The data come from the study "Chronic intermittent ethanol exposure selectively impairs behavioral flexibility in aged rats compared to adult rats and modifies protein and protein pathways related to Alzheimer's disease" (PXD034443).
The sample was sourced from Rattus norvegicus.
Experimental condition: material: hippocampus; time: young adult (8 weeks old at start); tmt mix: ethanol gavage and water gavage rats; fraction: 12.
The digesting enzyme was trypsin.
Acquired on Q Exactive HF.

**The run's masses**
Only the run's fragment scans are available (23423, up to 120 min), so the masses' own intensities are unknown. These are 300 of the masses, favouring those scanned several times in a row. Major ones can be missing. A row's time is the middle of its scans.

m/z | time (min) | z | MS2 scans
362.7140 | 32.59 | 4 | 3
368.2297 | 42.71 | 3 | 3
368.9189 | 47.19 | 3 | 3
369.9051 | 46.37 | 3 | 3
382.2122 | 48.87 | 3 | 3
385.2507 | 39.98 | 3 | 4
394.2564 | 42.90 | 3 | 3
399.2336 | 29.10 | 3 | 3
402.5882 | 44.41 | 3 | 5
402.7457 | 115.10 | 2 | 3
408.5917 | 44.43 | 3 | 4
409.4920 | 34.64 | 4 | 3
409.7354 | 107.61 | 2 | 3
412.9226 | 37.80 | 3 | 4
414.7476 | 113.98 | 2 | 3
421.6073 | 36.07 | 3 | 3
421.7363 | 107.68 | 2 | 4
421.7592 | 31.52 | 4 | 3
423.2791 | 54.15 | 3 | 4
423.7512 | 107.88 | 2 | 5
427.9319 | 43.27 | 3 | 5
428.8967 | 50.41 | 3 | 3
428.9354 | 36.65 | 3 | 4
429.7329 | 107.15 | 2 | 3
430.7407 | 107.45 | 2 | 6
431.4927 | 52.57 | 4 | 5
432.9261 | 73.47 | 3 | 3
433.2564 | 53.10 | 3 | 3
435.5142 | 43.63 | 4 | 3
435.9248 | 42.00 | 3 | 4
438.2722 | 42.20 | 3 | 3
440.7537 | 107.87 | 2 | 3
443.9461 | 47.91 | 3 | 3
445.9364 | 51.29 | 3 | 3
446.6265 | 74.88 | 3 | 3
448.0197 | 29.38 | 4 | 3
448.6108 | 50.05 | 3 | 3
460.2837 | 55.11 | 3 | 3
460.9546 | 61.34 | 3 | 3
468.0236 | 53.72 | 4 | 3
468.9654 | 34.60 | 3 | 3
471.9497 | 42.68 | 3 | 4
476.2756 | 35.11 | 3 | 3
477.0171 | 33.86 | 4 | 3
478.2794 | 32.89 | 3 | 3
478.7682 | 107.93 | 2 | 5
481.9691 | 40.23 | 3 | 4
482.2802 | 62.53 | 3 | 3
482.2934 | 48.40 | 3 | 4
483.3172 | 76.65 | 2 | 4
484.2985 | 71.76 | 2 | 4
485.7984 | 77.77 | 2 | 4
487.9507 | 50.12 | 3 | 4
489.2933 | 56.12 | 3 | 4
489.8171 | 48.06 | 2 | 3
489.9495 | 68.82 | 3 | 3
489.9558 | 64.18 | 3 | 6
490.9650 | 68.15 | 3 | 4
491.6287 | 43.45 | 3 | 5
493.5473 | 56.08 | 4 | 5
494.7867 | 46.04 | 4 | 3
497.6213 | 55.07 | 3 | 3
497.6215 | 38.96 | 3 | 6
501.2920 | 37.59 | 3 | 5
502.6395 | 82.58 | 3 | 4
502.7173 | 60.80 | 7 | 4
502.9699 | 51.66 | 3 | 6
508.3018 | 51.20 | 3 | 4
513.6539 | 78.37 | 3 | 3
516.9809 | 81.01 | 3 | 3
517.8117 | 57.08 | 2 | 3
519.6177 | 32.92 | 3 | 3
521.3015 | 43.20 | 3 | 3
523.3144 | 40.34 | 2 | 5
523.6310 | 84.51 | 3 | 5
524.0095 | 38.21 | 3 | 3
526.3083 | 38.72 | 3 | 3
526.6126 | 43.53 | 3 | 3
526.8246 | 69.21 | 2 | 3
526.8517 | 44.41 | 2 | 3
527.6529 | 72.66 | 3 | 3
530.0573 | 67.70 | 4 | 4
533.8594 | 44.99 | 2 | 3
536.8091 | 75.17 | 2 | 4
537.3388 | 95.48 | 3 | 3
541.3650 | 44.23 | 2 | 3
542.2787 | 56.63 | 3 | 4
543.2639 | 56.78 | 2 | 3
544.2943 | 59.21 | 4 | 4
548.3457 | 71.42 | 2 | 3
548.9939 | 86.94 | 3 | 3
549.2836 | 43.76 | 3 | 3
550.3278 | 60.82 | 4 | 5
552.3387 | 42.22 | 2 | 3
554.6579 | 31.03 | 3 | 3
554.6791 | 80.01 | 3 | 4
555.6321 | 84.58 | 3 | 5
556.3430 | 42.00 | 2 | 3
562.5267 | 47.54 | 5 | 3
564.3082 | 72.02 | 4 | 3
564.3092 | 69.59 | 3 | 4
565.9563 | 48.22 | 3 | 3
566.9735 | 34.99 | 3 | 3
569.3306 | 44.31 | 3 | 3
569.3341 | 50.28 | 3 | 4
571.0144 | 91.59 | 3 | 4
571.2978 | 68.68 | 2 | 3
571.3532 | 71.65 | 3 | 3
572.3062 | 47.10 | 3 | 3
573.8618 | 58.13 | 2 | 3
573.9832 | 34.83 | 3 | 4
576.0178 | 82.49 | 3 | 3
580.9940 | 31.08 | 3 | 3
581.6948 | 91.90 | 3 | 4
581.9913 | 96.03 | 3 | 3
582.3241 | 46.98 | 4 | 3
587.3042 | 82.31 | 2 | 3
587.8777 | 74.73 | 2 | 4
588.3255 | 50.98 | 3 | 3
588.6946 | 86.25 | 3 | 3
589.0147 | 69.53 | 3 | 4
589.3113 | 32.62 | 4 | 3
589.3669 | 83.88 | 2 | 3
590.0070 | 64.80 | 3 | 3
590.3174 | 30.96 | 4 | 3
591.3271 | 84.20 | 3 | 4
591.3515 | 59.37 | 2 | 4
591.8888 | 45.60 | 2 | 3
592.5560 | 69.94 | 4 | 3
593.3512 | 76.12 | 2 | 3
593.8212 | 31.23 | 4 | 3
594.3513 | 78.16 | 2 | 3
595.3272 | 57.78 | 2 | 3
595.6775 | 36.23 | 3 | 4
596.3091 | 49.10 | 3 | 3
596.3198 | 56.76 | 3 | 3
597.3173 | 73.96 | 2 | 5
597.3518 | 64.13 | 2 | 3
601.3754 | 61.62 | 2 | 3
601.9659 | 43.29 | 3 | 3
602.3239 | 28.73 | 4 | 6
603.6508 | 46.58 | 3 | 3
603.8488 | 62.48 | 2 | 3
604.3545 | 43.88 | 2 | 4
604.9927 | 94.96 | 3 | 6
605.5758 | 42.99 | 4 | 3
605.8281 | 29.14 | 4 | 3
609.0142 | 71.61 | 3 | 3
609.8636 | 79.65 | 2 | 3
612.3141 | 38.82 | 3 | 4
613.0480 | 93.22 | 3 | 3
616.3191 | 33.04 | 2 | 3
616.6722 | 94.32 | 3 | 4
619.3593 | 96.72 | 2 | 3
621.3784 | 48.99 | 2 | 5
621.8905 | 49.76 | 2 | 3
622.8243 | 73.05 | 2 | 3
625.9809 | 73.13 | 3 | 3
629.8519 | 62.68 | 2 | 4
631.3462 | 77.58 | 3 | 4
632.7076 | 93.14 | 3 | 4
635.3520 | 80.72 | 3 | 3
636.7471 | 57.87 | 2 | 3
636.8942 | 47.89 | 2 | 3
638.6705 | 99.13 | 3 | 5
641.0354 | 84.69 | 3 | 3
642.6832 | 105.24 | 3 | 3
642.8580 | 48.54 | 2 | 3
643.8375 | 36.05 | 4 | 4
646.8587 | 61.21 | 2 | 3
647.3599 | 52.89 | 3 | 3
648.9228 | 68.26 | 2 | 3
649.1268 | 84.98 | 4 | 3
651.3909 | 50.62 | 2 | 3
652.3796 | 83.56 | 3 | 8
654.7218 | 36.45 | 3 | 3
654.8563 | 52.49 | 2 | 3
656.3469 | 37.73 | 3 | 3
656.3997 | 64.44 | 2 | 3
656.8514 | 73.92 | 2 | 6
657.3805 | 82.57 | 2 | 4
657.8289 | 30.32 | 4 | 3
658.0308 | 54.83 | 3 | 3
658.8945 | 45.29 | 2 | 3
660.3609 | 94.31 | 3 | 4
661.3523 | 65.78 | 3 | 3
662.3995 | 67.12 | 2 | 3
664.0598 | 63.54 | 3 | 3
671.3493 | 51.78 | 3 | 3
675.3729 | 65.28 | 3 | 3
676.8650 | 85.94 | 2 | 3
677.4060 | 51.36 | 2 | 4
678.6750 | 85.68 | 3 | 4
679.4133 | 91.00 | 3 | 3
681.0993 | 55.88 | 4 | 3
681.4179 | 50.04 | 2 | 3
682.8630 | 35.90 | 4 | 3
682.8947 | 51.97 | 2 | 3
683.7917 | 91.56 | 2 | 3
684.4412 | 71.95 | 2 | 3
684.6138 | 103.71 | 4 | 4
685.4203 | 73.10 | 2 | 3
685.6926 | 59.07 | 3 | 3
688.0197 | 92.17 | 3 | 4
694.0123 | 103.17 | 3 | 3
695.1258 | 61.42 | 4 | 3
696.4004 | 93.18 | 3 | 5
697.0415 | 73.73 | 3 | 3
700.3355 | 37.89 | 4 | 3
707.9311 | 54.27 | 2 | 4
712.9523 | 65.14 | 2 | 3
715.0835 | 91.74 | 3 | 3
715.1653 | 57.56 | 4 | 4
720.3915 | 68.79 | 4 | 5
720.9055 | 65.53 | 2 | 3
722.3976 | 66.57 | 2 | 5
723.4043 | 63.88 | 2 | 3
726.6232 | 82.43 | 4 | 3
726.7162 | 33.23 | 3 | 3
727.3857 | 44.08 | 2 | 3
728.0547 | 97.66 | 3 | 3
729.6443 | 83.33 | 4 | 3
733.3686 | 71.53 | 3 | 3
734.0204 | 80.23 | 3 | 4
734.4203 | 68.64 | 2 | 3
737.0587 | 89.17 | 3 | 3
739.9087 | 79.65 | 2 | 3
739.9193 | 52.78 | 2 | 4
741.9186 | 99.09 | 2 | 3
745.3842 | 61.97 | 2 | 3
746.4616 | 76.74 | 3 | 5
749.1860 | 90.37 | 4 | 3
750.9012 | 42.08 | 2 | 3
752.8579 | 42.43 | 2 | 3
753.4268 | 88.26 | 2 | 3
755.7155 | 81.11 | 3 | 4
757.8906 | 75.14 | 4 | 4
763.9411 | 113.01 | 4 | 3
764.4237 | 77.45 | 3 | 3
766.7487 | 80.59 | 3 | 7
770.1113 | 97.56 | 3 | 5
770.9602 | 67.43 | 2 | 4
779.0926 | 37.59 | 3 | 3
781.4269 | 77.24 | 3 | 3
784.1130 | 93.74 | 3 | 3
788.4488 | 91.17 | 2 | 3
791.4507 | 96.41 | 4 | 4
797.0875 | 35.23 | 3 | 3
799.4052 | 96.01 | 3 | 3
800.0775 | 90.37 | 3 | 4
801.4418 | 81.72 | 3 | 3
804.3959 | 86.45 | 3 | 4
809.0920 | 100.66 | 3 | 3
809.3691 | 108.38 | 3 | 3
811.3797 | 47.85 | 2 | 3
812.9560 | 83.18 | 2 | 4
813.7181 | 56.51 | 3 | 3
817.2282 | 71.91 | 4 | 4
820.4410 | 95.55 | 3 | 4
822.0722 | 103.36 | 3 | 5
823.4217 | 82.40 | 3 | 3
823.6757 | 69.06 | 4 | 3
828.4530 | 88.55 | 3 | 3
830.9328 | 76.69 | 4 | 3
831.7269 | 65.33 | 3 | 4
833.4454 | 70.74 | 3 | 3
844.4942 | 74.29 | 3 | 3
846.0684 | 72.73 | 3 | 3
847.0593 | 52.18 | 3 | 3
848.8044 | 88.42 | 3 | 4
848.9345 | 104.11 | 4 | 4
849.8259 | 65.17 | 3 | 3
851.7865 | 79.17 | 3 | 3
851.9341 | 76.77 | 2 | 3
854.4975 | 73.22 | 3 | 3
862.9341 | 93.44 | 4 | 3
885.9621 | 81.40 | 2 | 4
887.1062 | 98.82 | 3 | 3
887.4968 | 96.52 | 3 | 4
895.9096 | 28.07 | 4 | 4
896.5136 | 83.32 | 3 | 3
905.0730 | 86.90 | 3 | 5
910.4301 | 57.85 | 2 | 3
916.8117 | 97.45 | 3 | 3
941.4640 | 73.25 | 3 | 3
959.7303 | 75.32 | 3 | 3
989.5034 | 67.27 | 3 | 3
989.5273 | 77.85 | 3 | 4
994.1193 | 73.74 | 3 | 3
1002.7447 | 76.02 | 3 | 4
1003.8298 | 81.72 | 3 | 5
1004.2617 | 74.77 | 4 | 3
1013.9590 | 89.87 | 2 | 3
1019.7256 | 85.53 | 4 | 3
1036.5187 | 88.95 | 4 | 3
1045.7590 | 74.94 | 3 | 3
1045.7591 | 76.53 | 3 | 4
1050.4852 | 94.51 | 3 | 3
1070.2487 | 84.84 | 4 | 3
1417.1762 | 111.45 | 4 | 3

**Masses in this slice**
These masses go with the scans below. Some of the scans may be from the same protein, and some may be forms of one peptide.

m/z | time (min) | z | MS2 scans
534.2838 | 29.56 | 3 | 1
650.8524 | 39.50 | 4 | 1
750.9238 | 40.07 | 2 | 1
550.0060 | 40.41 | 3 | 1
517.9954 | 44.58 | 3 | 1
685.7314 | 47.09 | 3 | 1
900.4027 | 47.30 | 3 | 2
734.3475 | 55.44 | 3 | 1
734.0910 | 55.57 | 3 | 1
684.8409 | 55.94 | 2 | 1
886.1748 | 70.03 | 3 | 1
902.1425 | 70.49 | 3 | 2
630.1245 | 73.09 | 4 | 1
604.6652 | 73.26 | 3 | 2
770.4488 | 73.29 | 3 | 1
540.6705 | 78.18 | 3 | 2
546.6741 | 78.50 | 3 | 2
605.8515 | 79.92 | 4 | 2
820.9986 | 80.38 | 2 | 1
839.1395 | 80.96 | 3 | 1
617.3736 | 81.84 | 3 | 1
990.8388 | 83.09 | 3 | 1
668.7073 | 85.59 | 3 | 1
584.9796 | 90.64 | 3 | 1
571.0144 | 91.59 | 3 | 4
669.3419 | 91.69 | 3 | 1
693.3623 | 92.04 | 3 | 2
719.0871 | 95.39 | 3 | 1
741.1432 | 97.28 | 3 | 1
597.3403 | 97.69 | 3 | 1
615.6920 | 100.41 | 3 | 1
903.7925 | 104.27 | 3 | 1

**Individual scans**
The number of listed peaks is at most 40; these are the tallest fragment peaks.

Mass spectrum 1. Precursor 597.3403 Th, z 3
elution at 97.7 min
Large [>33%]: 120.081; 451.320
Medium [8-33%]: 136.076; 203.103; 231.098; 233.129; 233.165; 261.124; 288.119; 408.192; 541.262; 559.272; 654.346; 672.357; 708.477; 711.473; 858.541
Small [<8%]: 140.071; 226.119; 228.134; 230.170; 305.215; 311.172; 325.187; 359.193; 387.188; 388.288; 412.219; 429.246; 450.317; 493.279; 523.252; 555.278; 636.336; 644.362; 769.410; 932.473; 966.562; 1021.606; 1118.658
Possible peptides:
#1 TEGVTALPYFLFK[TMTpro] 0.99
Fragment annotation: 451.320 [y1+ +K[TMTpro]]; 711.473 [y3+ +LF]; 858.541 [y4+ +F]; 1021.606 [y5+ +Y]; 1118.658 [y6+ +P]; 231.098 [b2+ +TE]; 288.119 [b3+ +G]; 387.188 [b4+ +V]; 559.272 [b6+ +TA]; 672.357 [b7+ +L]; 769.410 [b8+ +P]; 932.473 [b9+ +Y]; 541.262 [b6-H2O+]; 654.346 [b7-H2O+]; 203.103 [a2+]; 359.193 [a4+]; 644.362 [a7+]; 233.129 [internal-PY-CO]; 261.124 [internal-PY]; 408.192 [internal-PYF]; 120.081 [imm. F]; 136.076 [imm. Y]; 305.215 [intact tag]

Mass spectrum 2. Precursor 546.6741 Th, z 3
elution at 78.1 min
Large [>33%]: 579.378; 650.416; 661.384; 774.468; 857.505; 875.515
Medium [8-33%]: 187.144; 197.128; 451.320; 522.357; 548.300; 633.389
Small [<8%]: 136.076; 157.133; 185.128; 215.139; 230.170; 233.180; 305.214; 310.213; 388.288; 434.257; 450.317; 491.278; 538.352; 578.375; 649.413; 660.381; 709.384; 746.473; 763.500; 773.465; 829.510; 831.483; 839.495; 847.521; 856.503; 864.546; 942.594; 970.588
Possible peptides:
#1 [TMTpro]-EGGLLTLAGAK[TMTpro] 0.99
Fragment annotation: 451.320 [y1+ +K[TMTpro]]; 522.357 [y2+ +A]; 579.378 [y3+ +G]; 650.416 [y4+ +A]; 763.500 [y5+ +L]; 864.546 [y6+ +T]; 434.257 [b1+ +[TMTpro]-E]; 491.278 [b2+ +G]; 548.300 [b3+ +G]; 661.384 [b4+ +L]; 774.468 [b5+ +L]; 875.515 [b6+ +T]; 633.389 [y4-NH3+]; 746.473 [y5-NH3+]; 847.521 [y6-NH3+]; 857.505 [b6-H2O+]; 970.588 [b7-H2O+]; 157.133 [internal-LA-CO]; 185.128 [internal-LA]; 187.144 [internal-LT-CO]; 197.128 [internal-LT-H2O]; 215.139 [internal-LT]; 305.214 [intact tag]

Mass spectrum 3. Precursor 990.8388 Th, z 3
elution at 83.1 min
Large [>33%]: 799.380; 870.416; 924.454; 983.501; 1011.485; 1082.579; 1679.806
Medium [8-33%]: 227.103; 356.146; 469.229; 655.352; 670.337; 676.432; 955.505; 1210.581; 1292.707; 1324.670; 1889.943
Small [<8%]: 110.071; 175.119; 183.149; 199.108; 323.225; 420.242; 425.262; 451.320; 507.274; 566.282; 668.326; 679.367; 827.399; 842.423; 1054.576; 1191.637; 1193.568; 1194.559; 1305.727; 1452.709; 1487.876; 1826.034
Possible peptides:
#1 [TMTpro]-DSYEALVPLPEEIQASPGDTEIHR 0.99
Fragment annotation: 175.119 [y1+ +R]; 425.262 [y3+ +IH]; 655.352 [y5+ +TE]; 827.399 [y7+ +GD]; 924.454 [y8+ +P]; 1011.485 [y9+ +S]; 1210.581 [y11+ +QA]; 1452.709 [y13+ +EI]; 420.242 [b1+ +[TMTpro]-D]; 507.274 [b2+ +S]; 670.337 [b3+ +Y]; 799.380 [b4+ +E]; 870.416 [b5+ +A]; 983.501 [b6+ +L]; 1082.579 [b7+ +V]; 1292.707 [b9+ +PL]; 842.423 [a5+]; 955.505 [a6+]; 1054.576 [a7+]; 199.108 [internal-PE-CO]; 227.103 [internal-PE]; 356.146 [internal-PEE]; 469.229 [internal-LPEE]; 566.282 [internal-PLPEE]; 668.326 [internal-PEEIQA]; 679.367 [internal-PLPEEI]; 110.071 [imm. H]

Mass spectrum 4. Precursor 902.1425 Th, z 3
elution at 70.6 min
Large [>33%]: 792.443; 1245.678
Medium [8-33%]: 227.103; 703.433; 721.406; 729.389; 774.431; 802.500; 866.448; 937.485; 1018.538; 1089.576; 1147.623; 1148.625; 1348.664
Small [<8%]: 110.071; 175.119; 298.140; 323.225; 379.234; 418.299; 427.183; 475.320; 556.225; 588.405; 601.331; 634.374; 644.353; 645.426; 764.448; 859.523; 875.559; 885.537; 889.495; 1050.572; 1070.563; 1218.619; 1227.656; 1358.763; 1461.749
Possible peptides:
#1 [TMTpro]-ISESAPEAEELPPIAHGAPITDR 0.99
Fragment annotation: 175.119 [y1+ +R]; 601.331 [y5+]; 729.389 [y7+ +GA]; 866.448 [y8+ +H]; 937.485 [y9+ +A]; 1050.572 [y10+ +I]; 1147.623 [y11+ +P]; 418.299 [b1+ +[TMTpro]-I]; 634.374 [b3+ +SE]; 721.406 [b4+ +S]; 792.443 [b5+ +A]; 889.495 [b6+ +P]; 1018.538 [b7+ +E]; 1089.576 [b8+ +A]; 1218.619 [b9+ +E]; 1227.656 [y12-NH3+]; 774.431 [b5-H2O+]; 764.448 [a5+]; 227.103 [internal-PE]; 298.140 [internal-APE]; 379.234 [internal-PPIA]; 427.183 [internal-PEAE]; 556.225 [internal-PEAEE]; 110.071 [imm. H]

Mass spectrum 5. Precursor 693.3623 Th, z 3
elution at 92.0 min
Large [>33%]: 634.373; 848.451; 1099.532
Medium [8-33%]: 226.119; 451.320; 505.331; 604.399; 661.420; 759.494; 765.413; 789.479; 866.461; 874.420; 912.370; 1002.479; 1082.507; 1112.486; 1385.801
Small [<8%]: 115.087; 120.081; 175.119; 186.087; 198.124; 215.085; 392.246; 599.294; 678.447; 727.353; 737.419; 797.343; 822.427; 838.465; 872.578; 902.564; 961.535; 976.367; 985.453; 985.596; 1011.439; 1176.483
Possible peptides:
#1 [TMTpro]-SIEMTIPQFQNFYR 0.99
Fragment annotation: 175.119 [y1+ +R]; 599.294 [y4+ +NFY]; 727.353 [y5+ +Q]; 874.420 [y6+ +F]; 1002.479 [y7+ +Q]; 1099.532 [y8+ +P]; 392.246 [b1+ +[TMTpro]-S]; 505.331 [b2+ +I]; 634.373 [b3+ +E]; 765.413 [b4+ +M]; 866.461 [b5+ +T]; 985.453 [y7-NH3+]; 1082.507 [y8-NH3+]; 848.451 [b5-H2O+]; 961.535 [b6-H2O+]; 737.419 [a4+]; 838.465 [a5+]; 198.124 [internal-PQ-CO]; 226.119 [internal-PQ]; 120.081 [imm. F]

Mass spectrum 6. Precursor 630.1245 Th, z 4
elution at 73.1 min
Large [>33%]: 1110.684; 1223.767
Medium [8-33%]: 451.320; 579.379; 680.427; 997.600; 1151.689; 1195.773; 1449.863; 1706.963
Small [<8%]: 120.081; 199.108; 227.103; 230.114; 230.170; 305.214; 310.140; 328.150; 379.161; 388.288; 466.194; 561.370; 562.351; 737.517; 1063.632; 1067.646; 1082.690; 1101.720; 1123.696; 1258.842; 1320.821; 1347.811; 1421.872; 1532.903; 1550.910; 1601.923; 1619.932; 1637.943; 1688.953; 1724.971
Possible peptides:
#1 [TMTpro]-K[TMTpro]MELLPETSSLTQK[TMTpro] 0.99
Fragment annotation: 451.320 [y1+ +K[TMTpro]]; 579.379 [y2+ +Q]; 680.427 [y3+ +T]; 737.517 [b1+ +[TMTpro]-K[TMTpro]]; 997.600 [b3+ +ME]; 1110.684 [b4+ +L]; 1223.767 [b5+ +L]; 1320.821 [b6+ +P]; 1449.863 [b7+ +E]; 1550.910 [b8+ +T]; 1637.943 [b9+ +S]; 1724.971 [b10+ +S]; 561.370 [y2-H2O+]; 562.351 [y2-NH3+]; 1532.903 [b8-H2O+]; 1619.932 [b9-H2O+]; 1706.963 [b10-H2O+]; 1082.690 [a4+]; 1195.773 [a5+]; 1421.872 [a7+]; 199.108 [internal-PE-CO]; 227.103 [internal-PE]; 230.114 [internal-TQ]; 310.140 [internal-PET-H2O]; 328.150 [internal-PET]; 305.214 [intact tag]

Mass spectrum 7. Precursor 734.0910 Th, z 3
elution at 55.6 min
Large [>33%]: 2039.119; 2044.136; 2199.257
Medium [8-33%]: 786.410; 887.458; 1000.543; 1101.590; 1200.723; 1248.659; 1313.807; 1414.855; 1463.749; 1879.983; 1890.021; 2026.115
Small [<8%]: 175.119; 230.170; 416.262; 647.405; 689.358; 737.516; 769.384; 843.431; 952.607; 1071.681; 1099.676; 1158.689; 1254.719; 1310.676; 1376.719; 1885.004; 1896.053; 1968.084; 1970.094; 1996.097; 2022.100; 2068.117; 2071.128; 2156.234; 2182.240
Possible peptides:
#1 [TMTpro]-K[TMTpro]SQFTITPGSEQIR 0.99
Fragment annotation: 175.119 [y1+ +R]; 416.262 [y3+ +QI]; 689.358 [y6+ +GSE]; 786.410 [y7+ +P]; 887.458 [y8+ +T]; 1000.543 [y9+ +I]; 1101.590 [y10+ +T]; 1248.659 [y11+ +F]; 1376.719 [y12+ +Q]; 1463.749 [y13+ +S]; 737.516 [b1+ +[TMTpro]-K[TMTpro]]; 952.607 [b3+ +SQ]; 1099.676 [b4+ +F]; 1200.723 [b5+ +T]; 1313.807 [b6+ +I]; 1414.855 [b7+ +T]; 769.384 [y7-NH3+]; 1071.681 [a4+]

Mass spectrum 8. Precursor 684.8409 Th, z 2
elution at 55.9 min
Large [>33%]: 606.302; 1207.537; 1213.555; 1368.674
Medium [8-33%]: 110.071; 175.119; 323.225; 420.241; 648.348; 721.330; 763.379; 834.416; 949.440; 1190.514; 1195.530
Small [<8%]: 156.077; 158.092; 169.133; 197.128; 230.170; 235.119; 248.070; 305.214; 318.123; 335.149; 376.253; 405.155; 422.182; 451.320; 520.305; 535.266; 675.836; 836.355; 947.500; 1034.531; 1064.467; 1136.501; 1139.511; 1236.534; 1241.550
Possible peptides:
#1 [TMTpro]-DLDDALSC[Carbamidomethyl]R 0.99
Fragment annotation: 175.119 [y1+ +R]; 335.149 [y2+ +C[Carbamidomethyl]]; 422.182 [y3+ +S]; 535.266 [y4+ +L]; 606.302 [y5+ +A]; 721.330 [y6+ +D]; 836.355 [y7+ +D]; 949.440 [y8+ +L]; 420.241 [b1+ +[TMTpro]-D]; 648.348 [b3+ +LD]; 763.379 [b4+ +D]; 834.416 [b5+ +A]; 947.500 [b6+ +L]; 1034.531 [b7+ +S]; 158.092 [y1-NH3+]; 318.123 [y2-NH3+]; 405.155 [y3-NH3+]; 675.836 [precursor-H2O++]; 1368.674 [precursor+]; 305.214 [intact tag]

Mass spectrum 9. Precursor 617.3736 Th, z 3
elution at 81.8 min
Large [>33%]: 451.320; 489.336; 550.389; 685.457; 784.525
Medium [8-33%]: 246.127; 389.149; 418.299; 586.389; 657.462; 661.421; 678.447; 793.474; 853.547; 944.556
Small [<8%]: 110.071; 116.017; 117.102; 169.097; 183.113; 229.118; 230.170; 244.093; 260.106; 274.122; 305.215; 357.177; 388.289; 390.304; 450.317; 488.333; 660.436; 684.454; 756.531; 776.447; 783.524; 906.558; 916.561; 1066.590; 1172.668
Possible peptides:
#1 [TMTpro]-LAPVVC[Carbamidomethyl]IDQVK[TMTpro] 0.99
Fragment annotation: 451.320 [y1+ +K[TMTpro]]; 550.389 [y2+ +V]; 678.447 [y3+ +Q]; 793.474 [y4+ +D]; 906.558 [y5+ +I]; 1066.590 [y6+ +C[Carbamidomethyl]]; 418.299 [b1+ +[TMTpro]-L]; 489.336 [b2+ +A]; 586.389 [b3+ +P]; 685.457 [b4+ +V]; 784.525 [b5+ +V]; 944.556 [b6+ +C[Carbamidomethyl]]; 1172.668 [b8+ +ID]; 660.436 [y3-H2O+]; 661.421 [y3-NH3+]; 776.447 [y4-NH3+]; 390.304 [a1+]; 657.462 [a4+]; 756.531 [a5+]; 916.561 [a6+]; 169.097 [internal-AP]; 229.118 [internal-ID]; 244.093 [internal-DQ]; 246.127 [internal-C[Carbamidomethyl]I-CO]; 260.106 [internal-VC[Carbamidomethyl]]; 274.122 [internal-C[Carbamidomethyl]I]; 357.177 [internal-IDQ]; 389.149 [internal-C[Carbamidomethyl]ID]; 305.215 [intact tag]

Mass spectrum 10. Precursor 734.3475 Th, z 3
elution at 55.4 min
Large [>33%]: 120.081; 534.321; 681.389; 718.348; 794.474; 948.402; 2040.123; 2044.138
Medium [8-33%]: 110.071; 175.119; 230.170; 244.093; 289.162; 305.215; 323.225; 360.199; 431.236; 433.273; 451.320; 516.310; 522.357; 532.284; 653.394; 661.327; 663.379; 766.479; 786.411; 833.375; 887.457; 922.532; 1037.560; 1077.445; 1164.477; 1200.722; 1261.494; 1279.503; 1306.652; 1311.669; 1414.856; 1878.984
Possible peptides:
#1 [TMTpro]-QTFLQDSEDDGETAAGGR 0.99
Fragment annotation: 175.119 [y1+ +R]; 289.162 [y3+ +GG]; 360.199 [y4+ +A]; 431.236 [y5+ +A]; 532.284 [y6+ +T]; 661.327 [y7+ +E]; 718.348 [y8+ +G]; 833.375 [y9+ +D]; 948.402 [y10+ +D]; 1077.445 [y11+ +E]; 1164.477 [y12+ +S]; 1279.503 [y13+ +D]; 433.273 [b1+ +[TMTpro]-Q]; 534.321 [b2+ +T]; 681.389 [b3+ +F]; 794.474 [b4+ +L]; 922.532 [b5+ +Q]; 1037.560 [b6+ +D]; 1261.494 [y13-H2O+]; 516.310 [b2-H2O+]; 663.379 [b3-H2O+]; 653.394 [a3+]; 766.479 [a4+]; 244.093 [internal-QD]; 120.081 [imm. F]; 305.215 [intact tag]

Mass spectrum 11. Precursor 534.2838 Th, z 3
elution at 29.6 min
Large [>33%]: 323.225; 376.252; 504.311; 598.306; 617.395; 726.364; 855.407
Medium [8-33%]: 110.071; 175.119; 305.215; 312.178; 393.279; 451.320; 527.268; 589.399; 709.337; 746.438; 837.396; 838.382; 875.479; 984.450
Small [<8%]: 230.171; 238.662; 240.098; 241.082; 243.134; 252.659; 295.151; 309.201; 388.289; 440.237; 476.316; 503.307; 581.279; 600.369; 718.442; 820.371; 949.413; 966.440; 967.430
Possible peptides:
#1 [TMTpro]-AQLEEQASQHR 0.99
Fragment annotation: 175.119 [y1+ +R]; 312.178 [y2+ +H]; 440.237 [y3+ +Q]; 527.268 [y4+ +S]; 598.306 [y5+ +A]; 726.364 [y6+ +Q]; 855.407 [y7+ +E]; 984.450 [y8+ +E]; 376.252 [b1+ +[TMTpro]-A]; 504.311 [b2+ +Q]; 617.395 [b3+ +L]; 746.438 [b4+ +E]; 875.479 [b5+ +E]; 295.151 [y2-NH3+]; 581.279 [y5-NH3+]; 709.337 [y6-NH3+]; 837.396 [y7-H2O+]; 838.382 [y7-NH3+]; 966.440 [y8-H2O+]; 967.430 [y8-NH3+]; 600.369 [b3-NH3+]; 476.316 [a2+]; 589.399 [a3+]; 718.442 [a4+]; 243.134 [internal-LE]; 110.071 [imm. H]; 305.215 [intact tag]

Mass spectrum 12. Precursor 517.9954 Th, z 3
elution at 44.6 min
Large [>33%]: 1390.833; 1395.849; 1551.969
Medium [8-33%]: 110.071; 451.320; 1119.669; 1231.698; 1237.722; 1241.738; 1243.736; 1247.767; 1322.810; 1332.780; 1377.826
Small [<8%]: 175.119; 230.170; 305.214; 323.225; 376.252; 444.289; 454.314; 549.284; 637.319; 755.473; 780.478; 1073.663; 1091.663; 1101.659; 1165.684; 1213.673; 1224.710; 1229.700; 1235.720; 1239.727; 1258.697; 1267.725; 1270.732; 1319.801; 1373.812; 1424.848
Possible peptides:
#1 [TMTpro]-RPLTLSEK[TMTpro] 0.55
Fragment annotation: 451.320 [y1+ +K[TMTpro]]; 780.478 [y4+ +LSE]; 1091.663 [y7+ +PLT]; 1101.659 [b7+]; 1073.663 [y7-H2O+]; 755.473 [b4-NH3+]; 1551.969 [precursor+]; 305.214 [intact tag]

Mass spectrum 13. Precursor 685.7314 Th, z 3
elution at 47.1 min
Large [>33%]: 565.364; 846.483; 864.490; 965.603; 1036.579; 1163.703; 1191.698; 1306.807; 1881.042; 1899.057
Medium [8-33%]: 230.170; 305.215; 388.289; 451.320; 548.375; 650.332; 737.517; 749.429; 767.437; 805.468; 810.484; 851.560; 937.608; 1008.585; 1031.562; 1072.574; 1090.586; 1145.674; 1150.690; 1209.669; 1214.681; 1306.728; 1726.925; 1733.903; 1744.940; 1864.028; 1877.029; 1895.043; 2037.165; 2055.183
Possible peptides:
#1 [TMTpro]-K[TMTpro]NNPEPW[Oxidation]NK[TMTpro] 0.90
Fragment annotation: 451.320 [y1+ +K[TMTpro]]; 565.364 [y2+ +N]; 767.437 [y3+ +W[Oxidation]]; 864.490 [y4+ +P]; 1090.586 [y6+ +PE]; 737.517 [b1+ +[TMTpro]-K[TMTpro]]; 851.560 [b2+ +N]; 965.603 [b3+ +N]; 1191.698 [b5+ +PE]; 749.429 [y3-H2O+]; 846.483 [y4-H2O+]; 1072.574 [y6-H2O+]; 937.608 [a3+]; 1163.703 [a5+]; 2055.183 [precursor+]; 305.215 [intact tag]

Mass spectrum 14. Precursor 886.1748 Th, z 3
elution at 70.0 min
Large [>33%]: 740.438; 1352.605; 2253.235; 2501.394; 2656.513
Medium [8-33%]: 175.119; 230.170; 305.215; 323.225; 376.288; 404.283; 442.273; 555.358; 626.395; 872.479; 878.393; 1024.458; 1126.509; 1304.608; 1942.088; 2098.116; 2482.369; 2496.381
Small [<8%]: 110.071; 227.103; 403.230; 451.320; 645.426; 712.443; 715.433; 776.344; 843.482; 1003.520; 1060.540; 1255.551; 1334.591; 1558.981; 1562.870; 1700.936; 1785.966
Possible peptides:
#1 [TMTpro]-VPVDGMAGPRPVVLSGPSGAGK[TMTpro] 0.60
Fragment annotation: 451.320 [y1+ +K[TMTpro]]; 1942.088 [y18+]; 2253.235 [y21+ +PVD]; 404.283 [b1+ +[TMTpro]-V]; 715.433 [b4+ +PVD]; 1562.870 [b13-NH3+]; 376.288 [a1+]; 2656.513 [precursor+]; 305.215 [intact tag]
Probable second peptide in the scan: [TMTpro]-HLANMMGEDPETFTEEDIDR (3+), giving 175.119 [y1+]; 403.230 [y3+]; 555.358 [b2+]; 626.395 [b3+]; 740.438 [b4+]; 776.344 [y6+]; 1024.458 [y8+]

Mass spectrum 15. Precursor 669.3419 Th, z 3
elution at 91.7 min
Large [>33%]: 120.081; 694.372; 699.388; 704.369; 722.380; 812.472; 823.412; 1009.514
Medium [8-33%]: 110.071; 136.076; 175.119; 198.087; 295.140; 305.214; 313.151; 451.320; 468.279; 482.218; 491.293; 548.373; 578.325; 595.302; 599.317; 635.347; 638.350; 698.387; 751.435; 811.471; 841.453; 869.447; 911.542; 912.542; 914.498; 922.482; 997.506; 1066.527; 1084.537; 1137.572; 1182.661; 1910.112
Possible peptides:
#1 [TMTpro]-WSGSFQSVEVLC[Carbamidomethyl]FR 0.99
Fragment annotation: 175.119 [y1+ +R]; 482.218 [y3+ +C[Carbamidomethyl]F]; 595.302 [y4+ +L]; 694.372 [y5+ +V]; 823.412 [y6+ +E]; 922.482 [y7+ +V]; 1009.514 [y8+ +S]; 1137.572 [y9+ +Q]; 491.293 [b1+ +[TMTpro]-W]; 578.325 [b2+ +S]; 635.347 [b3+ +G]; 722.380 [b4+ +S]; 869.447 [b5+ +F]; 997.506 [b6+ +Q]; 1084.537 [b7+ +S]; 704.369 [b4-H2O+]; 1066.527 [b7-H2O+]; 841.453 [a5+]; 120.081 [imm. F]; 305.214 [intact tag]

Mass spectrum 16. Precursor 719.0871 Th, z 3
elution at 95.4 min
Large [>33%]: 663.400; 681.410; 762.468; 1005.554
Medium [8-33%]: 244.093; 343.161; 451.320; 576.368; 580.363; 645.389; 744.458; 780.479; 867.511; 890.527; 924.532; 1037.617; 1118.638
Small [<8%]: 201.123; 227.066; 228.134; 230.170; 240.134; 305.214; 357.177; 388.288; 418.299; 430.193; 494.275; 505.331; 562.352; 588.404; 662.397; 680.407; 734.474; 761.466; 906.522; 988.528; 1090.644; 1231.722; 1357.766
Possible peptides:
#1 [TMTpro]-LSASVQDILGSVTEK[TMTpro] 0.99
Fragment annotation: 451.320 [y1+ +K[TMTpro]]; 580.363 [y2+ +E]; 681.410 [y3+ +T]; 780.479 [y4+ +V]; 867.511 [y5+ +S]; 924.532 [y6+ +G]; 1037.617 [y7+ +L]; 418.299 [b1+ +[TMTpro]-L]; 505.331 [b2+ +S]; 576.368 [b3+ +A]; 663.400 [b4+ +S]; 762.468 [b5+ +V]; 890.527 [b6+ +Q]; 1005.554 [b7+ +D]; 1118.638 [b8+ +I]; 1231.722 [b9+ +L]; 562.352 [y2-H2O+]; 906.522 [y6-H2O+]; 645.389 [b4-H2O+]; 744.458 [b5-H2O+]; 988.528 [b7-NH3+]; 1357.766 [b11-H2O+]; 734.474 [a5+]; 1090.644 [a8+]; 201.123 [internal-VT]; 228.134 [internal-VQ]; 244.093 [internal-QD]; 343.161 [internal-VQD]; 357.177 [internal-QDI]; 430.193 [internal-SVQD]; 305.214 [intact tag]

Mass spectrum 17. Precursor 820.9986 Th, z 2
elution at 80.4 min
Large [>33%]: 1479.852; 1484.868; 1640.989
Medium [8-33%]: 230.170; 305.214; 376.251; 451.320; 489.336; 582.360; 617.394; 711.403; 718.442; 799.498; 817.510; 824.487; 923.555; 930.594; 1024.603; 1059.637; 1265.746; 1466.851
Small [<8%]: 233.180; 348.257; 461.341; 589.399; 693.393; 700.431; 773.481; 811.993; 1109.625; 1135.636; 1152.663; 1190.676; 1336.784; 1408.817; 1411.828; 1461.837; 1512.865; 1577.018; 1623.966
Possible peptides:
#1 [TMTpro]-ALQTVIEMK[TMTpro] 0.99
Fragment annotation: 451.320 [y1+ +K[TMTpro]]; 582.360 [y2+ +M]; 711.403 [y3+ +E]; 824.487 [y4+ +I]; 923.555 [y5+ +V]; 1024.603 [y6+ +T]; 1152.663 [y7+ +Q]; 1265.746 [y8+ +L]; 376.251 [b1+ +[TMTpro]-A]; 489.336 [b2+ +L]; 617.394 [b3+ +Q]; 718.442 [b4+ +T]; 817.510 [b5+ +V]; 930.594 [b6+ +I]; 1059.637 [b7+ +E]; 1190.676 [b8+ +M]; 693.393 [y3-H2O+]; 1135.636 [y7-NH3+]; 700.431 [b4-H2O+]; 799.498 [b5-H2O+]; 348.257 [a1+]; 461.341 [a2+]; 589.399 [a3+]; 811.993 [precursor-H2O++]; 1640.989 [precursor+]; 305.214 [intact tag]

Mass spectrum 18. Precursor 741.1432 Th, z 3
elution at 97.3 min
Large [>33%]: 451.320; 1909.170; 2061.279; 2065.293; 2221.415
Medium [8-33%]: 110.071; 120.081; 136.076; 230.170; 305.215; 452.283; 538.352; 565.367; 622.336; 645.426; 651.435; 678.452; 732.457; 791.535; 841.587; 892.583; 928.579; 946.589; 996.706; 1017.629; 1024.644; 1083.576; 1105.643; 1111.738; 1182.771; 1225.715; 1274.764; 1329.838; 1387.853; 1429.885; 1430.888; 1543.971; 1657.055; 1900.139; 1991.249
Possible peptides:
#1 [TMTpro]-FLLLTFADLK[TMTpro]K[TMTpro] 0.99
Fragment annotation: 451.320 [y1+ +K[TMTpro]]; 996.706 [y3+ +LK[TMTpro]]; 1111.738 [y4+ +D]; 1182.771 [y5+ +A]; 1329.838 [y6+ +F]; 1430.888 [y7+ +T]; 1543.971 [y8+ +L]; 1657.055 [y9+ +L]; 452.283 [b1+ +[TMTpro]-F]; 565.367 [b2+ +L]; 678.452 [b3+ +L]; 791.535 [b4+ +L]; 892.583 [b5+ +T]; 1225.715 [b8+ +FAD]; 2221.415 [precursor+]; 732.457 [internal-ADLK[TMTpro]]; 120.081 [imm. F]; 305.215 [intact tag]

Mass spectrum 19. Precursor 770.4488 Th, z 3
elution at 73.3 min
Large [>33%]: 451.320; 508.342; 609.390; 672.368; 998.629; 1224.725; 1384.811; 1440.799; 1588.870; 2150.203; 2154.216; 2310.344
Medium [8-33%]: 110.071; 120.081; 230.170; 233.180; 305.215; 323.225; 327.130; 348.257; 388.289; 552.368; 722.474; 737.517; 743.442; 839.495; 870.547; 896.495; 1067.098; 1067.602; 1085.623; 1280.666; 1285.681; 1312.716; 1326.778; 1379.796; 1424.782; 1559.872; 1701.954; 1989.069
Possible peptides:
#1 [TMTpro]-K[TMTpro]FNPETDFLTGK[TMTpro] 0.99
Fragment annotation: 451.320 [y1+ +K[TMTpro]]; 508.342 [y2+ +G]; 609.390 [y3+ +T]; 722.474 [y4+ +L]; 1085.623 [y7+ +TDF]; 737.517 [b1+ +[TMTpro]-K[TMTpro]]; 998.629 [b3+ +FN]; 1224.725 [b5+ +PE]; 1440.799 [b7+ +TD]; 1067.602 [y7-H2O+]; 120.081 [imm. F]; 305.215 [intact tag]

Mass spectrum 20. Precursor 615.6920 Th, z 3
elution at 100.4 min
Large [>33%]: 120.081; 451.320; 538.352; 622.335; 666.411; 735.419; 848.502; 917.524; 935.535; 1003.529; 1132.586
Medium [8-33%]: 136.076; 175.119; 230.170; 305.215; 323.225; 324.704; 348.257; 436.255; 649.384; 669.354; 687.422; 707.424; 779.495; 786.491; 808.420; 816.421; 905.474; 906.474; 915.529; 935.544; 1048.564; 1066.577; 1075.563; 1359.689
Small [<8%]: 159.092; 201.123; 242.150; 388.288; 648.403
Possible peptides:
#1 [TMTpro]-MWLLSMIQSK[TMTpro] 0.99
Fragment annotation: 451.320 [y1+ +K[TMTpro]]; 538.352 [y2+ +S]; 666.411 [y3+ +Q]; 779.495 [y4+ +I]; 436.255 [b1+ +[TMTpro]-M]; 622.335 [b2+ +W]; 735.419 [b3+ +L]; 848.502 [b4+ +L]; 935.535 [b5+ +S]; 1066.577 [b6+ +M]; 648.403 [y3-H2O+]; 649.384 [y3-NH3+]; 324.704 [y3-H2O++]; 917.524 [b5-H2O+]; 1048.564 [b6-H2O+]; 707.424 [a3+]; 201.123 [internal-LS]; 242.150 [internal-IQ]; 159.092 [imm. W]; 305.215 [intact tag]

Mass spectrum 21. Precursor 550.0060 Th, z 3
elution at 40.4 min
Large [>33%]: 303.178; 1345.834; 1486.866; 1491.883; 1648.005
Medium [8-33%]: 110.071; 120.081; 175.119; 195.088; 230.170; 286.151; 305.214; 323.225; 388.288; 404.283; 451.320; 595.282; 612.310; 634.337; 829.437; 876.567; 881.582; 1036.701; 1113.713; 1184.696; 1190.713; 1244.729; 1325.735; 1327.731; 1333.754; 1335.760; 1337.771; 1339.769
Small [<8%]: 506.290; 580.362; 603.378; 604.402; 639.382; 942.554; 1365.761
Possible peptides:
#1 [TMTpro]-VTVK[TMTpro]PPDQR 0.99
Fragment annotation: 175.119 [y1+ +R]; 303.178 [y2+ +Q]; 612.310 [y5+ +PPD]; 1244.729 [y8+ +TVK[TMTpro]]; 404.283 [b1+ +[TMTpro]-V]; 604.402 [b3+ +TV]; 1036.701 [b4+ +K[TMTpro]]; 1345.834 [b7+ +PPD]; 286.151 [y2-NH3+]; 595.282 [y5-NH3+]; 1648.005 [precursor+]; 305.214 [intact tag]

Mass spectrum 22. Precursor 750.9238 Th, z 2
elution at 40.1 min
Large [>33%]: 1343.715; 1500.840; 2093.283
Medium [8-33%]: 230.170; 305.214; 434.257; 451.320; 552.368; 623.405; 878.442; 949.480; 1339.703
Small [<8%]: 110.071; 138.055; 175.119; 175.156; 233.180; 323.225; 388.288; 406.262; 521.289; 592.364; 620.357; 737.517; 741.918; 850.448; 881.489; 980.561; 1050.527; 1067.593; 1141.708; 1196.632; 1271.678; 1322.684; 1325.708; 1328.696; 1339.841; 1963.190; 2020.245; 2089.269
Possible peptides:
#1 [TMTpro]-ESVEEATK[TMTpro] 0.99
Fragment annotation: 451.320 [y1+ +K[TMTpro]]; 552.368 [y2+ +T]; 623.405 [y3+ +A]; 881.489 [y5+ +EE]; 980.561 [y6+ +V]; 1067.593 [y7+ +S]; 434.257 [b1+ +[TMTpro]-E]; 521.289 [b2+ +S]; 620.357 [b3+ +V]; 878.442 [b5+ +EE]; 949.480 [b6+ +A]; 1050.527 [b7+ +T]; 406.262 [a1+]; 592.364 [a3+]; 850.448 [a5+]; 741.918 [precursor-H2O++]; 1500.840 [precursor+]; 305.214 [intact tag]

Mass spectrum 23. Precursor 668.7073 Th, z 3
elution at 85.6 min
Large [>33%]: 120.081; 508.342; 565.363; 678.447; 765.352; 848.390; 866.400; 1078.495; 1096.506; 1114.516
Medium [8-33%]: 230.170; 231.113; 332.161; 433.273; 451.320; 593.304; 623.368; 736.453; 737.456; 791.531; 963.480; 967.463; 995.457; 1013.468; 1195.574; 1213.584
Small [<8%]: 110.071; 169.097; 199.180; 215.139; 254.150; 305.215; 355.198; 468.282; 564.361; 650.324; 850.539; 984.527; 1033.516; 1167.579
Possible peptides: none found

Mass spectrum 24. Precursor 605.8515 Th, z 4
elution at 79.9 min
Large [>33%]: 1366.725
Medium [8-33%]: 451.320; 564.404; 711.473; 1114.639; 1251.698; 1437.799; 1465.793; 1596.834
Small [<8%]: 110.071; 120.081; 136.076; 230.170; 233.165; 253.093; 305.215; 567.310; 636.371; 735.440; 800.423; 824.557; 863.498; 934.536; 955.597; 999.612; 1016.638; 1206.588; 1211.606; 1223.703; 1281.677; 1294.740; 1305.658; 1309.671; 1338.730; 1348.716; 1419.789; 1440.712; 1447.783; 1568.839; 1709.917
Possible peptides:
#1 [TMTpro]-FDK[TMTpro]DHDVMLFLK[TMTpro] 0.99
Fragment annotation: 451.320 [y1+ +K[TMTpro]]; 564.404 [y2+ +L]; 711.473 [y3+ +F]; 824.557 [y4+ +L]; 955.597 [y5+ +M]; 567.310 [b2+ +[TMTpro]-FD]; 999.612 [b3+ +K[TMTpro]]; 1114.639 [b4+ +D]; 1251.698 [b5+ +H]; 1366.725 [b6+ +D]; 1465.793 [b7+ +V]; 1596.834 [b8+ +M]; 1709.917 [b9+ +L]; 1348.716 [b6-H2O+]; 1447.783 [b7-H2O+]; 1223.703 [a5+]; 1338.730 [a6+]; 1437.799 [a7+]; 1568.839 [a8+]; 253.093 [internal-DH]; 800.423 [internal-DK[TMTpro]DH]; 110.071 [imm. H]; 120.081 [imm. F]; 305.215 [intact tag]

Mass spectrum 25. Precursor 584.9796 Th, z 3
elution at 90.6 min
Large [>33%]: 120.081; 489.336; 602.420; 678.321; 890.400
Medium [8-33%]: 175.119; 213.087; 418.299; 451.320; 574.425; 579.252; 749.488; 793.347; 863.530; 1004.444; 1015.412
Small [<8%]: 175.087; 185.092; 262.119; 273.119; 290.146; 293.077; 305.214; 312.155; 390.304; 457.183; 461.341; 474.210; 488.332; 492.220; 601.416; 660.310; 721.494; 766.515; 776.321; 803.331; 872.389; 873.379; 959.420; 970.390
Possible peptides:
#1 [TMTpro]-LALFNPDVSW[Oxidation]DR 0.90
Fragment annotation: 175.119 [y1+ +R]; 290.146 [y2+ +D]; 492.220 [y3+ +W[Oxidation]]; 579.252 [y4+ +S]; 678.321 [y5+ +V]; 793.347 [y6+ +D]; 890.400 [y7+ +P]; 1004.444 [y8+ +N]; 418.299 [b1+ +[TMTpro]-L]; 489.336 [b2+ +A]; 602.420 [b3+ +L]; 749.488 [b4+ +F]; 863.530 [b5+ +N]; 273.119 [y2-NH3+]; 474.210 [y3-H2O+]; 660.310 [y5-H2O+]; 776.321 [y6-NH3+]; 872.389 [y7-H2O+]; 873.379 [y7-NH3+]; 390.304 [a1+]; 461.341 [a2+]; 574.425 [a3+]; 721.494 [a4+]; 185.092 [internal-PD-CO]; 213.087 [internal-PD]; 262.119 [internal-FN]; 312.155 [internal-PDV]; 120.081 [imm. F]; 305.214 [intact tag]

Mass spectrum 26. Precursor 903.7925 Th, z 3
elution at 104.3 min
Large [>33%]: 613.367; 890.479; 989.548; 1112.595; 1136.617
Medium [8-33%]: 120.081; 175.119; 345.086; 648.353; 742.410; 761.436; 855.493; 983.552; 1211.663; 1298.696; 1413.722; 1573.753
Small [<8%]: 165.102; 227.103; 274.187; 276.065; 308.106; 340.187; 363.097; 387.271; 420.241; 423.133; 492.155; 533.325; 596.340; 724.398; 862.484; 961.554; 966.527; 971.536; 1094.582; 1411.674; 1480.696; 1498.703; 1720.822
Possible peptides:
#1 [TMTpro]-DLDLEVFC[Carbamidomethyl]DSVEQLEPELVR 0.99
Fragment annotation: 175.119 [y1+ +R]; 274.187 [y2+ +V]; 387.271 [y3+ +L]; 613.367 [y5+ +PE]; 742.410 [y6+ +E]; 855.493 [y7+ +L]; 983.552 [y8+ +Q]; 1112.595 [y9+ +E]; 1211.663 [y10+ +V]; 1298.696 [y11+ +S]; 1413.722 [y12+ +D]; 1573.753 [y13+ +C[Carbamidomethyl]]; 1720.822 [y14+ +F]; 420.241 [b1+ +[TMTpro]-D]; 533.325 [b2+ +L]; 648.353 [b3+ +D]; 761.436 [b4+ +L]; 890.479 [b5+ +E]; 989.548 [b6+ +V]; 1136.617 [b7+ +F]; 1411.674 [b9+ +C[Carbamidomethyl]D]; 1498.703 [b10+ +S]; 596.340 [y5-NH3+]; 724.398 [y6-H2O+]; 966.527 [y8-NH3+]; 1094.582 [y9-H2O+]; 971.536 [b6-H2O+]; 1480.696 [b10-H2O+]; 862.484 [a5+]; 961.554 [a6+]; 227.103 [internal-EP]; 276.065 [internal-C[Carbamidomethyl]D]; 308.106 [internal-FC[Carbamidomethyl]]; 340.187 [internal-LEP]; 345.086 [internal-C[Carbamidomethyl]DS-H2O]; 363.097 [internal-C[Carbamidomethyl]DS]; 423.133 [internal-FC[Carbamidomethyl]D]; 120.081 [imm. F]

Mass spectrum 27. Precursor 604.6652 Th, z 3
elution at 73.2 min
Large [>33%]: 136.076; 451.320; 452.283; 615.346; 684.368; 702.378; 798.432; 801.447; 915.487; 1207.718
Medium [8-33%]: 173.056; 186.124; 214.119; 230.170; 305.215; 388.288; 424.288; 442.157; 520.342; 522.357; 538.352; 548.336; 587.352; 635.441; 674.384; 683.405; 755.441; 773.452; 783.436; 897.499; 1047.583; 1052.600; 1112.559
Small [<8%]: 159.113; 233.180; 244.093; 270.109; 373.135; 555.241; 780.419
Possible peptides:
#1 [TMTpro]-FYSVNVDYS[Dehydrated]K[TMTpro] 0.45
#2 [TMTpro]-FYSVNVD[Dehydrated]YSK[TMTpro] 0.20
Fragment annotation (top candidate): 451.320 [y1+ +K[TMTpro]]; 520.342 [y2+ +S[Dehydrated]]; 683.405 [y3+ +Y]; 798.432 [y4+ +D]; 897.499 [y5+ +V]; 452.283 [b1+ +[TMTpro]-F]; 615.346 [b2+ +Y]; 702.378 [b3+ +S]; 801.447 [b4+ +V]; 915.487 [b5+ +N]; 780.419 [y4-H2O+]; 684.368 [b3-H2O+]; 783.436 [b4-H2O+]; 1112.559 [b7-NH3+]; 424.288 [a1+]; 587.352 [a2+]; 674.384 [a3+]; 773.452 [a4+]; 186.124 [internal-VN-CO]; 214.119 [internal-VN]; 136.076 [imm. Y]; 305.215 [intact tag]

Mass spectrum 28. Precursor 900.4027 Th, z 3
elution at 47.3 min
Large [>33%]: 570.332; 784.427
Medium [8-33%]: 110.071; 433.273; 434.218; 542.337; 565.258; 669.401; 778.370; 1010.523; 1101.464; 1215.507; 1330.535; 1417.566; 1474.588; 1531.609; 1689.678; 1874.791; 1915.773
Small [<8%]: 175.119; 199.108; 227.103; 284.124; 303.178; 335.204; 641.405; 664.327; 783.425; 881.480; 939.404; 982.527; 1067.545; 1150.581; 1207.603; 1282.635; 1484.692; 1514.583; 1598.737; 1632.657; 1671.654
Possible peptides:
#1 [TMTpro]-QHVDPEGTGGSDNYC[Carbamidomethyl]NVMMQR 0.99
Fragment annotation: 175.119 [y1+ +R]; 303.178 [y2+ +Q]; 434.218 [y3+ +M]; 565.258 [y4+ +M]; 664.327 [y5+ +V]; 778.370 [y6+ +N]; 1101.464 [y8+ +YC[Carbamidomethyl]]; 1215.507 [y9+ +N]; 1330.535 [y10+ +D]; 1417.566 [y11+ +S]; 1474.588 [y12+ +G]; 1531.609 [y13+ +G]; 1632.657 [y14+ +T]; 1689.678 [y15+ +G]; 1915.773 [y17+ +PE]; 433.273 [b1+ +[TMTpro]-Q]; 570.332 [b2+ +H]; 669.401 [b3+ +V]; 335.204 [b3++]; 784.427 [b4+ +D]; 881.480 [b5+ +P]; 1010.523 [b6+ +E]; 1067.545 [b7+ +G]; 1282.635 [b10+ +TGG]; 1484.692 [b12+ +SD]; 1598.737 [b13+ +N]; 1514.583 [y13-NH3+]; 1671.654 [y15-H2O+]; 1150.581 [b8-H2O+]; 1207.603 [b9-H2O+]; 542.337 [a2+]; 641.405 [a3+]; 982.527 [a6+]; 199.108 [internal-PE-CO]; 227.103 [internal-PE]; 284.124 [internal-PEG]; 110.071 [imm. H]

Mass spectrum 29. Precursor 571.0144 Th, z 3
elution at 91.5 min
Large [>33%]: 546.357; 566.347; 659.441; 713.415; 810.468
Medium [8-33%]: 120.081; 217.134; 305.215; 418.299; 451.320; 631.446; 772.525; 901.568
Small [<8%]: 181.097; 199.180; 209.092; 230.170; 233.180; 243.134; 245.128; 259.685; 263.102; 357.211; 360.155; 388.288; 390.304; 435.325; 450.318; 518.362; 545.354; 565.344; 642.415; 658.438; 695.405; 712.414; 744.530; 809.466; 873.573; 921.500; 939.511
Possible peptides:
#1 [TMTpro]-LQLLEPFDK[TMTpro] 0.99
Fragment annotation: 451.320 [y1+ +K[TMTpro]]; 566.347 [y2+ +D]; 713.415 [y3+ +F]; 357.211 [y3++]; 810.468 [y4+ +P]; 939.511 [y5+ +E]; 418.299 [b1+ +[TMTpro]-L]; 546.357 [b2+ +Q]; 659.441 [b3+ +L]; 772.525 [b4+ +L]; 901.568 [b5+ +E]; 695.405 [y3-H2O+]; 921.500 [y5-H2O+]; 642.415 [b3-NH3+]; 390.304 [a1+]; 518.362 [a2+]; 631.446 [a3+]; 744.530 [a4+]; 873.573 [a5+]; 565.344 [precursor-NH3+++]; 217.134 [internal-PF-CO]; 243.134 [internal-LE]; 245.128 [internal-PF]; 263.102 [internal-FD]; 360.155 [internal-PFD]; 120.081 [imm. F]; 305.215 [intact tag]

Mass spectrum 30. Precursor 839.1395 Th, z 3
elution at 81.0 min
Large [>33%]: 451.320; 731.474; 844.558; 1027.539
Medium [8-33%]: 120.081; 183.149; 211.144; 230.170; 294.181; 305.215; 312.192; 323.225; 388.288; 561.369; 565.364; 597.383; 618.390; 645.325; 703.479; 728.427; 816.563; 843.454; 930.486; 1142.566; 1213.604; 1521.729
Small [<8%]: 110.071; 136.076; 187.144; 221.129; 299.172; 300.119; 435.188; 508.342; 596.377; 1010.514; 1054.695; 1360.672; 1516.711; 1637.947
Possible peptides:
#1 K[TMTpro]QGLLPLTFADPSDYNK[TMTpro] 0.99
Fragment annotation: 451.320 [y1+ +K[TMTpro]]; 565.364 [y2+ +N]; 728.427 [y3+ +Y]; 843.454 [y4+ +D]; 930.486 [y5+ +S]; 1027.539 [y6+ +P]; 1142.566 [y7+ +D]; 1213.604 [y8+ +A]; 1360.672 [y9+ +F]; 561.369 [b2+ +K[TMTpro]Q]; 618.390 [b3+ +G]; 731.474 [b4+ +L]; 844.558 [b5+ +L]; 1054.695 [b7+ +PL]; 1010.514 [y6-NH3+]; 703.479 [a4+]; 816.563 [a5+]; 183.149 [internal-LP-CO]; 211.144 [internal-LP]; 294.181 [internal-PLT-H2O]; 299.172 [internal-QGL]; 300.119 [internal-DPS]; 312.192 [internal-PLT]; 435.188 [internal-TFAD]; 645.325 [internal-PLTFAD]; 120.081 [imm. F]; 136.076 [imm. Y]; 305.215 [intact tag]

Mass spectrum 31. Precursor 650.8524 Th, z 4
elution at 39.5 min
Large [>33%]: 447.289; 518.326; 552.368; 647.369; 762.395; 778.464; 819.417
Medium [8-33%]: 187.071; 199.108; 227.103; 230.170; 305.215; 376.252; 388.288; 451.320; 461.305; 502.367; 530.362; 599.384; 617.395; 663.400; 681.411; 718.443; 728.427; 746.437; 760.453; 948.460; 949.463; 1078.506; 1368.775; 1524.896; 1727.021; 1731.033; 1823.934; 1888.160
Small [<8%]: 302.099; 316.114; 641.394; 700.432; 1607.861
Possible peptides:
#1 [TMTpro]-AAAEDGEEPK[TMTpro]SEPETK[TMTpro] 0.99
Fragment annotation: 451.320 [y1+ +K[TMTpro]]; 552.368 [y2+ +T]; 681.411 [y3+ +E]; 778.464 [y4+ +P]; 376.252 [b1+ +[TMTpro]-A]; 447.289 [b2+ +A]; 518.326 [b3+ +A]; 647.369 [b4+ +E]; 762.395 [b5+ +D]; 819.417 [b6+ +G]; 948.460 [b7+ +E]; 663.400 [y3-H2O+]; 760.453 [y4-H2O+]; 187.071 [internal-GE]; 199.108 [internal-EP-CO]; 227.103 [internal-EP]; 302.099 [internal-EDG]; 316.114 [internal-AED]; 502.367 [internal-PK[TMTpro]-CO]; 530.362 [internal-PK[TMTpro]]; 599.384 [internal-PK[TMTpro]S-H2O]; 617.395 [internal-PK[TMTpro]S]; 746.437 [internal-EPK[TMTpro]S]; 305.215 [intact tag]

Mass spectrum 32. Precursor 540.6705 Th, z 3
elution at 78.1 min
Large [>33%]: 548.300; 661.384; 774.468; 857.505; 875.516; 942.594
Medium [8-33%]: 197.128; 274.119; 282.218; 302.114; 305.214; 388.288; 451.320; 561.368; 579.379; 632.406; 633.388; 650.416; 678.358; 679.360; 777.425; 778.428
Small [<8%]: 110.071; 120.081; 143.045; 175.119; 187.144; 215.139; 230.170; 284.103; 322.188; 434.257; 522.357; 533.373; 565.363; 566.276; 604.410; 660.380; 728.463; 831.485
Possible peptides:
#1 [TMTpro]-EGGLLT[Dehydrated]LAGAK[TMTpro] 0.50
Fragment annotation: 451.320 [y1+ +K[TMTpro]]; 522.357 [y2+ +A]; 579.379 [y3+ +G]; 650.416 [y4+ +A]; 565.363 [y9++]; 434.257 [b1+ +[TMTpro]-E]; 548.300 [b3+ +GG]; 661.384 [b4+ +L]; 774.468 [b5+ +L]; 857.505 [b6+ +T[Dehydrated]]; 561.368 [y3-H2O+]; 632.406 [y4-H2O+]; 633.388 [y4-NH3+]; 942.594 [y7-NH3+]; 197.128 [internal-LT[Dehydrated]]; 305.214 [intact tag]

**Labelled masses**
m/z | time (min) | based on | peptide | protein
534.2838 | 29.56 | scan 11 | [TMTpro]-AQLEEQASQHR | Clip2
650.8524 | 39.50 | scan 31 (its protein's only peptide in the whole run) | [TMTpro]-AAAEDGEEPK[TMTpro]SEPETK[TMTpro] | Apex1 (rests on one peptide)
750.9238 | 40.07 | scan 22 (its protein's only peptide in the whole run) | [TMTpro]-ESVEEATK[TMTpro] | Cgnl1 (rests on one peptide)
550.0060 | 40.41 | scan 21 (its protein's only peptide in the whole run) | [TMTpro]-VTVK[TMTpro]PPDQR | Plekha7 (rests on one peptide)
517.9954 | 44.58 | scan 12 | [TMTpro]-RPLTLSEK[TMTpro] (uncertain) | Aco2, if the peptide is right
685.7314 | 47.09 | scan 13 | [TMTpro]-K[TMTpro]NNPEPW[Oxidation]NK[TMTpro] | Ndufa4
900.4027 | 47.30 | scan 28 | [TMTpro]-QHVDPEGTGGSDNYC[Carbamidomethyl]NVMMQR | Rnase4
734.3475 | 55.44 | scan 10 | [TMTpro]-QTFLQDSEDDGETAAGGR | Impact
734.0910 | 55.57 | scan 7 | [TMTpro]-K[TMTpro]SQFTITPGSEQIR | Aco2
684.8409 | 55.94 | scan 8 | [TMTpro]-DLDDALSC[Carbamidomethyl]R | Dis3l2
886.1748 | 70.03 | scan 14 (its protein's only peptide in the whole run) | [TMTpro]-VPVDGMAGPRPVVLSGPSGAGK[TMTpro] (uncertain) | Guk1, if the peptide is right (rests on one peptide)
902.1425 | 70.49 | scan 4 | [TMTpro]-ISESAPEAEELPPIAHGAPITDR | Impact
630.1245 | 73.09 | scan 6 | [TMTpro]-K[TMTpro]MELLPETSSLTQK[TMTpro] | Cfap36
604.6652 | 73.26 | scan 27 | [TMTpro]-FYSVNVDYS[Dehydrated]K[TMTpro] (only a guess) | Ndufa4, if the peptide is right
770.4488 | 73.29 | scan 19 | [TMTpro]-K[TMTpro]FNPETDFLTGK[TMTpro] | Aco2
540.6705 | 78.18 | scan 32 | [TMTpro]-EGGLLT[Dehydrated]LAGAK[TMTpro] (only a guess) | Qdpr, if the peptide is right
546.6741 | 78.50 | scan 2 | [TMTpro]-EGGLLTLAGAK[TMTpro] | Qdpr
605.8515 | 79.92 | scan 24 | [TMTpro]-FDK[TMTpro]DHDVMLFLK[TMTpro] | Usp7
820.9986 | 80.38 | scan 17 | [TMTpro]-ALQTVIEMK[TMTpro] | Erc1 (or a close relative)
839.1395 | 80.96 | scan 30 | K[TMTpro]QGLLPLTFADPSDYNK[TMTpro] | Aco2
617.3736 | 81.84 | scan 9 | [TMTpro]-LAPVVC[Carbamidomethyl]IDQVK[TMTpro] | Impact
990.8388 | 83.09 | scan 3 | [TMTpro]-DSYEALVPLPEEIQASPGDTEIHR | Rapgefl1
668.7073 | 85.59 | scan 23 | unknown | -
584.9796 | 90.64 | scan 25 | [TMTpro]-LALFNPDVSW[Oxidation]DR | Ndufa4
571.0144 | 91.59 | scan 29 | [TMTpro]-LQLLEPFDK[TMTpro] | Aco2
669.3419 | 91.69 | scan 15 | [TMTpro]-WSGSFQSVEVLC[Carbamidomethyl]FR | Atg7
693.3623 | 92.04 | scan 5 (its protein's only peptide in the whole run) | [TMTpro]-SIEMTIPQFQNFYR | Commd6 (rests on one peptide)
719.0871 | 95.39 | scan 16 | [TMTpro]-LSASVQDILGSVTEK[TMTpro] | Rapgefl1
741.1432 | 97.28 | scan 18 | [TMTpro]-FLLLTFADLK[TMTpro]K[TMTpro] | Atg7
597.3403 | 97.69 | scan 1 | TEGVTALPYFLFK[TMTpro] | Atg7
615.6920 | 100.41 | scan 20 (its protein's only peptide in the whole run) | [TMTpro]-MWLLSMIQSK[TMTpro] | Nxf1 (rests on one peptide)
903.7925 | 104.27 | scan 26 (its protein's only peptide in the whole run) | [TMTpro]-DLDLEVFC[Carbamidomethyl]DSVEQLEPELVR | Acbd4 (rests on one peptide)

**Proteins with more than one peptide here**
- Scans 1, 15 and 18: 3 peptides of Ubiquitin-like modifier-activating enzyme ATG7 (Atg7, Q641Y5). These scans cover residues 127-137, 186-198 and 252-265 of its 698 residues.
- Scans 3 and 16: 2 peptides of Rap guanine nucleotide exchange factor like 1 (Rapgefl1, A0A8J8XFA0). These scans cover residues 335-349 and 400-423 of its 663 residues.
- Scans 4, 9 and 10: 3 peptides of Protein IMPACT (Impact, Q5GFD9). These scans cover residues 158-180, 188-198 and 228-245 of its 317 residues.
- Scans 7, 19, 29 and 30: 4 peptides of Aconitate hydratase, mitochondrial (Aco2, Q9ER34). These scans cover residues 411-424, 506-517, 565-573 and 701-717 of its 780 residues. Scan 12 may belong here too.
- Scans 13 and 25: 2 peptides of Cytochrome c oxidase subunit NDUFA4 (Ndufa4, A6IDY9). These scans cover residues 36-56 of its 82 residues. Scan 27 may belong here too.